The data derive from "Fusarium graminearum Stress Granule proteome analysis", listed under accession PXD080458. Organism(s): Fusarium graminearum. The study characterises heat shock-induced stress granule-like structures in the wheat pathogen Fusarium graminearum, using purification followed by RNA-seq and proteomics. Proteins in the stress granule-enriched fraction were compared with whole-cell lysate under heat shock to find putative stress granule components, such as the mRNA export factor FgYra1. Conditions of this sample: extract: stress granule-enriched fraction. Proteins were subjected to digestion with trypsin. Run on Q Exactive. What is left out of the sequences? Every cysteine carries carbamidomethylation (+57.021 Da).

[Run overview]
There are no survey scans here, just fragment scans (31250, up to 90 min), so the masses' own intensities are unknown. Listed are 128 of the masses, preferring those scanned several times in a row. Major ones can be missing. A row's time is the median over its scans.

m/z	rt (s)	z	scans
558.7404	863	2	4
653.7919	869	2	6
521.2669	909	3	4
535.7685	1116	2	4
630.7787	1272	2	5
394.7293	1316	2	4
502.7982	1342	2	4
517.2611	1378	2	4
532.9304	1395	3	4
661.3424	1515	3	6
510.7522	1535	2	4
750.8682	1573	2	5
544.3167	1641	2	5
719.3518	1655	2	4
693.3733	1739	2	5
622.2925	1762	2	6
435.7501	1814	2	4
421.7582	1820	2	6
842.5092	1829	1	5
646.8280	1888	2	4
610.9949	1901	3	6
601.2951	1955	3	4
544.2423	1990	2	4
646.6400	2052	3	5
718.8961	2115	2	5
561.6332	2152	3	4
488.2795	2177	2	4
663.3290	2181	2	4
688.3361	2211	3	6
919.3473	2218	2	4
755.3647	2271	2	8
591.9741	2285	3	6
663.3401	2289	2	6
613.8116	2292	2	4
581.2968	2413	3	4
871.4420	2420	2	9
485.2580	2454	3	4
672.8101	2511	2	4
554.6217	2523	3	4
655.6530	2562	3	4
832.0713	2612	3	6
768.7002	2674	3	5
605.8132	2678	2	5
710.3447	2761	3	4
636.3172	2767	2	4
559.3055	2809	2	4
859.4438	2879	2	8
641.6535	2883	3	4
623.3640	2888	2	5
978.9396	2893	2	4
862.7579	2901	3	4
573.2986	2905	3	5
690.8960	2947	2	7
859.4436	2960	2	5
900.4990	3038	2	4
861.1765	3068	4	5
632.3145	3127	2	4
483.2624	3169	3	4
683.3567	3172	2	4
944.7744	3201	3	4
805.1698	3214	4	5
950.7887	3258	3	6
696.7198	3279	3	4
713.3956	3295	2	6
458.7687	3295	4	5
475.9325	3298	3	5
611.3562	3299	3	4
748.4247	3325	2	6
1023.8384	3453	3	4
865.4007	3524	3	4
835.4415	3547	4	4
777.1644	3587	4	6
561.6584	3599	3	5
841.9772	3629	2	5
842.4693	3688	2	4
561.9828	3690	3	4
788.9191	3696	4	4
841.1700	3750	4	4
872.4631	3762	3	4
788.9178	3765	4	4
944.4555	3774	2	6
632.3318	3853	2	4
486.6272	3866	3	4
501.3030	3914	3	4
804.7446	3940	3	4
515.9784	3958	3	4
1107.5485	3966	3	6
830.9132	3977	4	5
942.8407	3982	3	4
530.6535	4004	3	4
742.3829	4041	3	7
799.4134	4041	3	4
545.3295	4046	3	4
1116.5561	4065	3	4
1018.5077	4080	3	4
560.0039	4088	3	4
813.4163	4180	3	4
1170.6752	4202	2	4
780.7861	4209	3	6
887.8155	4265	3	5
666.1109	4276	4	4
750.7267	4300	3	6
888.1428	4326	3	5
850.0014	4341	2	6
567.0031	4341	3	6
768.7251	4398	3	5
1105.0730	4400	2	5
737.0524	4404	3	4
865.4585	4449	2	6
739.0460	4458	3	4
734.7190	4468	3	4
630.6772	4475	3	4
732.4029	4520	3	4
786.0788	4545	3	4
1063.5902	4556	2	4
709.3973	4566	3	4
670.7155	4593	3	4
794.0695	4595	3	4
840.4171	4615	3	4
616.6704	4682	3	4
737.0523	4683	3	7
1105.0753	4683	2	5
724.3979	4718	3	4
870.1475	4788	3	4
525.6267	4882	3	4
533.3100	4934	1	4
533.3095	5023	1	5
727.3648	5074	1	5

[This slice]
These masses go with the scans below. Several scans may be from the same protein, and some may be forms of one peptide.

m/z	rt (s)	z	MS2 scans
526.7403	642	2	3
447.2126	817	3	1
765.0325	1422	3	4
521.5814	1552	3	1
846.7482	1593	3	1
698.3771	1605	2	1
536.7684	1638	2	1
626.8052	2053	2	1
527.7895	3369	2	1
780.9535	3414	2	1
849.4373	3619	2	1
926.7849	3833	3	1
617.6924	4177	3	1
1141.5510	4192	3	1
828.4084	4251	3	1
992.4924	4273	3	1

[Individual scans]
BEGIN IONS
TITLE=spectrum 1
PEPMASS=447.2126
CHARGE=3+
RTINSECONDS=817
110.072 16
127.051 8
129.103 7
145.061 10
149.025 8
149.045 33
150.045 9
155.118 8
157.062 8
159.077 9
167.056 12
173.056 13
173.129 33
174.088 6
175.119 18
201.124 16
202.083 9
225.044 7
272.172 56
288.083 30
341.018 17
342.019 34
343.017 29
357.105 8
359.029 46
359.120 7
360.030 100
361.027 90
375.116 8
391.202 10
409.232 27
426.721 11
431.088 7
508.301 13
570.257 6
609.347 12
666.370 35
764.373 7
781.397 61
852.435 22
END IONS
Possible peptides: none found

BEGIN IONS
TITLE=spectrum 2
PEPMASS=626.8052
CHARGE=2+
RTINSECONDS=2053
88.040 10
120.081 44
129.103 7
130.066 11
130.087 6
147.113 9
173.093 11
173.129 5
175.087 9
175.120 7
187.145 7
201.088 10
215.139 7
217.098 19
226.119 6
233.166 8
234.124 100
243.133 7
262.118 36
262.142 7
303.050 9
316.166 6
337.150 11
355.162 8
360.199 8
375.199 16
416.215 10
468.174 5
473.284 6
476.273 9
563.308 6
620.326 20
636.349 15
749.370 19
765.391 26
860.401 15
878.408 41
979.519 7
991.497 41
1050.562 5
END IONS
Possible peptides:
1) NFIEEGSTLDK	99%
Identified fragments: imm(D) at 88.040 | imm(F) at 120.081 | y1-H2O at 129.103 | y1-NH3 at 130.087 | y1 at 147.113 | internal-TL-CO at 187.145 | internal-TL at 215.139 | a2 at 234.124 | internal-IE at 243.133 | b2 at 262.118 | y2 at 262.142 | b3 at 375.199 | y4 at 476.273 | y5 at 563.308 | y6 at 620.326 | y7 at 749.370 | y8-H2O at 860.401 | y8 at 878.408 | y9 at 991.497

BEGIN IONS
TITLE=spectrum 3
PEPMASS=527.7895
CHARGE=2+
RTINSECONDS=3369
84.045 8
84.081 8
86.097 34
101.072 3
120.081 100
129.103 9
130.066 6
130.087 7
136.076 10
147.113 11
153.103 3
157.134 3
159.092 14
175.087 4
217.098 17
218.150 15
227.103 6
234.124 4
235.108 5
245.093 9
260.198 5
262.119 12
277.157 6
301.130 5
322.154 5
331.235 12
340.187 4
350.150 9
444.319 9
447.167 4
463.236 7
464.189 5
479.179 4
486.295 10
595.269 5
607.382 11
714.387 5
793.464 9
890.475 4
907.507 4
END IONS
Possible peptides:
1) FNWYLLAK	99%
Identified fragments: imm(K-NH3) at 84.081 | imm(L/I) at 86.097 | imm(F) at 120.081 | y1-H2O at 129.103 | y1-NH3 at 130.087 | imm(Y) at 136.076 | y1 at 147.113 | imm(W) at 159.092 | y2 at 218.150 | a2 at 234.124 | b2-NH3 at 245.093 | b2 at 262.119 | internal-YL at 277.157 | internal-NW at 301.130 | internal-WY-CO at 322.154 | y3 at 331.235 | internal-WY at 350.150 | y4 at 444.319 | internal-WYL at 463.236 | y5 at 607.382 | y6 at 793.464 | y7-NH3 at 890.475 | y7 at 907.507

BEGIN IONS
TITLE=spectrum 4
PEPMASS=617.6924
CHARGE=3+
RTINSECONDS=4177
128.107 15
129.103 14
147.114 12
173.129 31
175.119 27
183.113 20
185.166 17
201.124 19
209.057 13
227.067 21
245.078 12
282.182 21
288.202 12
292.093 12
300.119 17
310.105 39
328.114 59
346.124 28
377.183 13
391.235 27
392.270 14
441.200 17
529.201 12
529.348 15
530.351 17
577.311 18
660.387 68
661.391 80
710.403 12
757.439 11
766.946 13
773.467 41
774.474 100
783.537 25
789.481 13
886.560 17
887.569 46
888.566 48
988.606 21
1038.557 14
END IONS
Possible peptides: no peptide assigned

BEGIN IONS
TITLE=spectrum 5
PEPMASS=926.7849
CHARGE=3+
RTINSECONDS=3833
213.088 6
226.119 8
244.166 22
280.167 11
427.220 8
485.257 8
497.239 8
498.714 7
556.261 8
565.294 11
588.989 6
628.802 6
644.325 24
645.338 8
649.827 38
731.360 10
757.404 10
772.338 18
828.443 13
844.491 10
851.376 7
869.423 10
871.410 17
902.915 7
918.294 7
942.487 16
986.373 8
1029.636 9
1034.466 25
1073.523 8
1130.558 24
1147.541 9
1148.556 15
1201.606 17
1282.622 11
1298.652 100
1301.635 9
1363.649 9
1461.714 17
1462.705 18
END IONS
Possible peptides:
1) GIPSLEETDVYLYPAGMNAIFNAHR	90%
Identified fragments: internal-PAG at 226.119 | internal-PSLE at 427.220 | internal-PSLEE at 556.261 | y5 at 644.325 | y12(2+) at 649.827 | y13(2+) at 731.360 | y6 at 757.404 | y7 at 828.443 | y15(2+) at 869.423 | y8 at 942.487 | y9 at 1073.523 | y10 at 1130.558 | y20-NH3(2+) at 1147.541 | y11 at 1201.606 | y12 at 1298.652 | y13 at 1461.714 | b13-H2O at 1462.705

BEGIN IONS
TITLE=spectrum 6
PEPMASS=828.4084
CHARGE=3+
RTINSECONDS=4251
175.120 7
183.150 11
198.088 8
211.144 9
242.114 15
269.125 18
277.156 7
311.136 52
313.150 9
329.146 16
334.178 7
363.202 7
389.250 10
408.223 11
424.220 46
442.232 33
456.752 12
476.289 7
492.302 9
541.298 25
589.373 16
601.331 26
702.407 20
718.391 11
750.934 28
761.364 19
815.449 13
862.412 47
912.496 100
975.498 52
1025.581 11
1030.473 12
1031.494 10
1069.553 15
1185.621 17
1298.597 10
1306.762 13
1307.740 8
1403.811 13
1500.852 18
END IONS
Possible peptides:
1) YLGLFCEFPGNPLLTCPDLTR	99%
Identified fragments: y1 at 175.120 | internal-PGN at 269.125 | b2 at 277.156 | b3 at 334.178 | y3 at 389.250 | y5 at 601.331 | y6 at 761.364 | y7 at 862.412 | y8 at 975.498 | b8 at 1030.473 | b11 at 1298.597

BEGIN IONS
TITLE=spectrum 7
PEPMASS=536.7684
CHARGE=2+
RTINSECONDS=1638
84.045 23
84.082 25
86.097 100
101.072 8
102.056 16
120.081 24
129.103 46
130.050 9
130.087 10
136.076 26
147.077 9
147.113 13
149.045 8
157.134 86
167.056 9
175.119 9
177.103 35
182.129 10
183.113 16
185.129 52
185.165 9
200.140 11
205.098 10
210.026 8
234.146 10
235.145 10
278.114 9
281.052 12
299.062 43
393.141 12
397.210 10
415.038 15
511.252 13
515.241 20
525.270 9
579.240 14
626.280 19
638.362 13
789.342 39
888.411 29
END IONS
Possible peptides:
1) ALVYDNYSK	99%
Identified fragments: imm(K-NH3) at 84.082 | imm(L/I) at 86.097 | y1-H2O at 129.103 | y1-NH3 at 130.087 | imm(Y) at 136.076 | y1 at 147.113 | a2 at 157.134 | b2 at 185.129 | y2 at 234.146 | internal-NY at 278.114 | internal-YDN at 393.141 | y3 at 397.210 | y4 at 511.252 | y5 at 626.280 | y6 at 789.342 | y7 at 888.411

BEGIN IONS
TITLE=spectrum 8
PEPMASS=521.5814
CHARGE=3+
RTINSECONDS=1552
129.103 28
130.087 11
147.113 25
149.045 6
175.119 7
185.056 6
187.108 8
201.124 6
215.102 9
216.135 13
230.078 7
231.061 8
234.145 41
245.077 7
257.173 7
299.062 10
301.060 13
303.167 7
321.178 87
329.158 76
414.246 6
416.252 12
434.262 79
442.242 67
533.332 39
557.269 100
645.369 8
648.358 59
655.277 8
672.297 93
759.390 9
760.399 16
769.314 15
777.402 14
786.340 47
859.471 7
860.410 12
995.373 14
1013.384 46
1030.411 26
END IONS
Possible peptides:
1) RGDLDDNEDVLSSK	99%
Identified fragments: y1-H2O at 129.103 | y1-NH3 at 130.087 | y1 at 147.113 | internal-DV-CO at 187.108 | internal-LS at 201.124 | internal-DV at 215.102 | y2-H2O at 216.135 | internal-DN at 230.078 | internal-DD at 231.061 | y2 at 234.145 | internal-ED at 245.077 | y3-H2O at 303.167 | y3 at 321.178 | b3 at 329.158 | a4 at 414.246 | y4-H2O at 416.252 | y4 at 434.262 | b4 at 442.242 | y5 at 533.332 | b5 at 557.269 | y6 at 648.358 | b6 at 672.297 | y7-H2O at 759.390 | b7-NH3 at 769.314 | y7 at 777.402 | b7 at 786.340 | b9-NH3 at 1013.384 | b9 at 1030.411

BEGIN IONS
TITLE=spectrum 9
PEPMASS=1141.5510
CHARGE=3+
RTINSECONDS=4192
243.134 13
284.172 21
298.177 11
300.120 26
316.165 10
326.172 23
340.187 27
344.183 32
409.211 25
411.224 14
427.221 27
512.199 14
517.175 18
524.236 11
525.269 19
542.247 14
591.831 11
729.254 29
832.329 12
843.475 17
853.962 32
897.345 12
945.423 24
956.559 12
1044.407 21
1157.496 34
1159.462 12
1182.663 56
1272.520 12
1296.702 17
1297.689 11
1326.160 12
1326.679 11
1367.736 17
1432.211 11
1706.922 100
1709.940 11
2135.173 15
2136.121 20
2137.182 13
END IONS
Possible peptides:
1) [+42.0106]-SLTTDPDPSDGCPAFIPLEANPELMTTLIHK	90%
Identified fragments: b2 at 243.134 | y2 at 284.172 | internal-DPS at 300.120 | internal-PAF at 316.165 | b3-H2O at 326.172 | internal-PLE at 340.187 | b3 at 344.183 | internal-PLEA at 411.224 | b4-H2O at 427.221 | internal-PDPSD at 512.199 | internal-PSDGC at 517.175 | internal-PLEAN at 525.269 | b5-H2O at 542.247 | y10(2+) at 591.831 | y7 at 843.475 | y15(2+) at 853.962 | y8 at 956.559 | y10 at 1182.663 | y11 at 1296.702 | y24(2+) at 1326.160 | y12 at 1367.736 | y26(2+) at 1432.211 | y15 at 1706.922 | y19 at 2135.173

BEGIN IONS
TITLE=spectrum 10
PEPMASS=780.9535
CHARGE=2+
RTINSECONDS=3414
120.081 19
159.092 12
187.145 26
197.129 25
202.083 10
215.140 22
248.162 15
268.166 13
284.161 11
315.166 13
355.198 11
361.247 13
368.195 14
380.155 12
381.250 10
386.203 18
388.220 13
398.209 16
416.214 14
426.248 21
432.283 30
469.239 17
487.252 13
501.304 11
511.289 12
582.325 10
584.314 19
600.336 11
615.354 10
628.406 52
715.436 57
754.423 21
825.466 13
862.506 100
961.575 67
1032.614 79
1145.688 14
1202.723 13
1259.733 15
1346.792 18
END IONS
Possible peptides:
1) LTSGGLAVFSPVALTK	99%
Identified fragments: imm(F) at 120.081 | a2 at 187.145 | b2-H2O at 197.129 | internal-SGG at 202.083 | b2 at 215.140 | y2 at 248.162 | internal-PVA at 268.166 | b3-H2O at 284.161 | internal-SGGL at 315.166 | internal-SPVA at 355.198 | y3 at 361.247 | internal-PVAL at 381.250 | a5 at 388.220 | b5-H2O at 398.209 | b5 at 416.214 | y4 at 432.283 | b6-H2O at 511.289 | b7-H2O at 582.325 | b7 at 600.336 | y6 at 628.406 | y7 at 715.436 | y8 at 862.506 | y9 at 961.575 | y10 at 1032.614 | y11 at 1145.688 | y12 at 1202.723 | y13 at 1259.733

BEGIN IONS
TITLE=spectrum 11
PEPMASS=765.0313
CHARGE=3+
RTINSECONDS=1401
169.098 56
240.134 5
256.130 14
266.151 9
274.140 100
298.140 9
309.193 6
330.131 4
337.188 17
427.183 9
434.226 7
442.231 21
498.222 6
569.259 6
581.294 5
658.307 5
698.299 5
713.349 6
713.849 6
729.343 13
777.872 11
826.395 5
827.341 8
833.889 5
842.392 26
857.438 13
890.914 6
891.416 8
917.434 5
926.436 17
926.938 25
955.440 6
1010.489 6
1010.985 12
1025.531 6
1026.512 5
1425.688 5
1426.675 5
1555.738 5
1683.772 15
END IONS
Possible peptides: none found

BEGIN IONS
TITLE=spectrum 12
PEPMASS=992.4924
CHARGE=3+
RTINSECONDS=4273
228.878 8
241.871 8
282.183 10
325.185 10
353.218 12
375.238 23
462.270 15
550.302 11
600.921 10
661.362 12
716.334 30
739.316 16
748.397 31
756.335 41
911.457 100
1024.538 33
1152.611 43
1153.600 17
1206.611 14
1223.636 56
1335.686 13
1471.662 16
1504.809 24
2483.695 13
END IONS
Possible peptides:
1) ANMDPLNPMASTLDPAIAQIYSQASSIR	90%
Identified fragments: internal-PAI at 282.183 | internal-PLN at 325.185 | internal-PAIA at 353.218 | y3 at 375.238 | y4 at 462.270 | y6 at 661.362 | b7-NH3 at 739.316 | y7 at 748.397 | b7 at 756.335 | y8 at 911.457 | y9 at 1024.538 | y10 at 1152.611 | y11-NH3 at 1206.611 | y11 at 1223.636 | b14 at 1471.662 | y14 at 1504.809

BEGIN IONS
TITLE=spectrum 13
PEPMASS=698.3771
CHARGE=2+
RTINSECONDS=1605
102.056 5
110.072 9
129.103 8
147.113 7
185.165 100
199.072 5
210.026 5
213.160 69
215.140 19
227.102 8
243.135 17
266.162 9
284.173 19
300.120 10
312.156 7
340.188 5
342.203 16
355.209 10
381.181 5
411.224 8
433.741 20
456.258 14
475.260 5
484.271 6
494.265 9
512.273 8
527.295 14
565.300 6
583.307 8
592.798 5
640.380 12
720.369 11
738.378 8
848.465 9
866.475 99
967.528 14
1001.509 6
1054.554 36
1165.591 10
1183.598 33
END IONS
Possible peptides:
1) VLESTPELATAHK	99%
Identified fragments: imm(E) at 102.056 | imm(H) at 110.072 | y1-H2O at 129.103 | y1 at 147.113 | a2 at 185.165 | b2 at 213.160 | internal-LE-CO at 215.140 | internal-PE at 227.102 | internal-LE at 243.135 | y2-H2O at 266.162 | y2 at 284.173 | internal-PEL at 340.188 | b3 at 342.203 | y3 at 355.209 | b4-H2O at 411.224 | y8(2+) at 433.741 | y4 at 456.258 | y9-H2O(2+) at 475.260 | b5-H2O at 512.273 | y5 at 527.295 | internal-PELATA at 583.307 | y6 at 640.380 | y8-H2O at 848.465 | y8 at 866.475 | y9 at 967.528 | y10 at 1054.554 | y11-H2O at 1165.591 | y11 at 1183.598

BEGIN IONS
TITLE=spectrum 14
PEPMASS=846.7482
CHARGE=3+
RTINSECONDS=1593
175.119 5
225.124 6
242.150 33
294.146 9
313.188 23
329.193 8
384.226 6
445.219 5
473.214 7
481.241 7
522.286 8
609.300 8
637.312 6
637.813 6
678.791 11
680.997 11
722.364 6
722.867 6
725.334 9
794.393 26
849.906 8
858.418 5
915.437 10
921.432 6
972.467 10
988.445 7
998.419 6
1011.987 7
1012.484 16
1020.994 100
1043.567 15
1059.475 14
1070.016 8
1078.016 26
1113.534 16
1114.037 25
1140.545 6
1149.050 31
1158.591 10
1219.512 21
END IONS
Possible peptides:
1) LQAANPNNQGSAVDDSSAIAERPGR	99%
Identified fragments: y1 at 175.119 | b2-NH3 at 225.124 | b2 at 242.150 | b3 at 313.188 | y3 at 329.193 | b4 at 384.226 | b5-NH3 at 481.241 | y10(2+) at 522.286 | y12(2+) at 637.312 | y12(2+) 13C at 637.813 | y14(2+) at 722.364 | y14(2+) 13C at 722.867 | y16(2+) at 794.393 | y17-NH3(2+) at 849.906 | y17(2+) at 858.418 | y18(2+) at 915.437 | y19(2+) at 972.467 | y20-H2O(2+) at 1011.987 | y20-NH3(2+) at 1012.484 | y20(2+) at 1020.994 | y10 at 1043.567 | y21(2+) at 1078.016 | y22(2+) at 1113.534 | y22(2+) 13C at 1114.037 | y23-NH3(2+) at 1140.545 | y23(2+) at 1149.050 | y11 at 1158.591

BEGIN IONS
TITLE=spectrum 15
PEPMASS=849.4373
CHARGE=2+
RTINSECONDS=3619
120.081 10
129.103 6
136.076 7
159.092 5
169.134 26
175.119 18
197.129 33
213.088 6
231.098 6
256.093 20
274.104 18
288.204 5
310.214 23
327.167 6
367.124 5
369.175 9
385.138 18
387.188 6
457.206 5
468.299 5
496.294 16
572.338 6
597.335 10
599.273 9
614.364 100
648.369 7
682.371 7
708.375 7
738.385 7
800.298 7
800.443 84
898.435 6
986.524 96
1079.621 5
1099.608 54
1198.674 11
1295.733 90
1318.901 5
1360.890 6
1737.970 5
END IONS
Possible peptides:
1) GDTEPVLWWPQTIR	99%
Identified fragments: imm(W) at 159.092 | internal-PV-CO at 169.134 | y1 at 175.119 | internal-PV at 197.129 | internal-TE-H2O at 213.088 | internal-TE at 231.098 | b3-H2O at 256.093 | b3 at 274.104 | y2 at 288.204 | internal-PVL at 310.214 | internal-PQT at 327.167 | b4-H2O at 385.138 | internal-PVLW at 496.294 | y5-NH3 at 597.335 | b6 at 599.273 | y5 at 614.364 | y10(2+) at 648.369 | internal-PVLWW at 682.371 | y6 at 800.443 | b8 at 898.435 | y7 at 986.524 | y8 at 1099.608 | y9 at 1198.674 | y10 at 1295.733

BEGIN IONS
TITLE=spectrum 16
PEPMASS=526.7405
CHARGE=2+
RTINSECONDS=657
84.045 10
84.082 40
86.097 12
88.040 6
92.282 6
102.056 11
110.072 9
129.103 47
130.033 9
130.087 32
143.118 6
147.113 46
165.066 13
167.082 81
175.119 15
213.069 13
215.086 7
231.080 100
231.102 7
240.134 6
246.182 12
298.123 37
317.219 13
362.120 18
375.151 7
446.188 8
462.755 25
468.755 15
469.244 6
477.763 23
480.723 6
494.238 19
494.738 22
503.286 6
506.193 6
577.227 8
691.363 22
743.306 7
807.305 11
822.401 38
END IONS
Possible peptides: no reliable match

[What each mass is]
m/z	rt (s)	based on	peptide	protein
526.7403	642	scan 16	no label	-
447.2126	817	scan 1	no label	-
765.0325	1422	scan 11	no label	-
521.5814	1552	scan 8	RGDLDDNEDVLSSK	Ubiquitin carboxyl-terminal hydrolase (A0A4E9DWQ4)
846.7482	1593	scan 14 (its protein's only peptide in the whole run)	LQAANPNNQGSAVDDSSAIAERPGR	Uncharacterized protein (A0A4U9ESY3) (rests on one peptide)
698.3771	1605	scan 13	VLESTPELATAHK	Ubiquitin carboxyl-terminal hydrolase (A0A4E9DWQ4)
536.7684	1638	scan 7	ALVYDNYSK	Vacuolar protein sorting-associated protein 51 homolog (A0A2H3FU43)
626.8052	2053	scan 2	NFIEEGSTLDK	Ubiquitin carboxyl-terminal hydrolase (A0A4E9DWQ4)
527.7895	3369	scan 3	FNWYLLAK	Uncharacterized protein (A0A9N8NMI5)
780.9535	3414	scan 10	LTSGGLAVFSPVALTK	Uncharacterized protein (A0A9N8NMI5)
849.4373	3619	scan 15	GDTEPVLWWPQTIR	Ubiquitin carboxyl-terminal hydrolase (A0A4E9DWQ4)
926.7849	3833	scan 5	GIPSLEETDVYLYPAGMNAIFNAHR	cystathionine gamma-synthase (A0A2H3FHH2)
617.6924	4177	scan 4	no label	-
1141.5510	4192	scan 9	[+42.0106]-SLTTDPDPSDGCPAFIPLEANPELMTTLIHK	Ubiquitin carboxyl-terminal hydrolase (A0A4E9DWQ4)
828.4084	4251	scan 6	YLGLFCEFPGNPLLTCPDLTR	cystathionine gamma-synthase (A0A2H3FHH2)
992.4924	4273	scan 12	ANMDPLNPMASTLDPAIAQIYSQASSIR	Vacuolar protein sorting-associated protein 51 homolog (A0A2H3FU43)

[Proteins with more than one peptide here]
- Scans 2, 8, 9, 13 and 15: 5 peptides of Ubiquitin carboxyl-terminal hydrolase (FUG_LOCUS237223, A0A4E9DWQ4, Gibberella zeae). These scans cover residues 2-32, 91-104, 123-133, 149-161 and 206-219 of its 1012 residues.
- Scans 3 and 10: 2 peptides of Uncharacterized protein (MDCFG202_LOCUS142733, A0A9N8NMI5, Gibberella zeae). These scans cover residues 128-143 and 300-307 of its 355 residues.
- Scans 5 and 6: 2 peptides of cystathionine gamma-synthase (FUG_LOCUS350139, A0A2H3FHH2, Gibberella zeae). These scans cover residues 271-295 and 351-371 of its 602 residues.
- Scans 7 and 12: 2 peptides of Vacuolar protein sorting-associated protein 51 homolog (FUG_LOCUS356310, A0A2H3FU43, Gibberella zeae). These scans cover residues 125-133 and 146-173 of its 292 residues.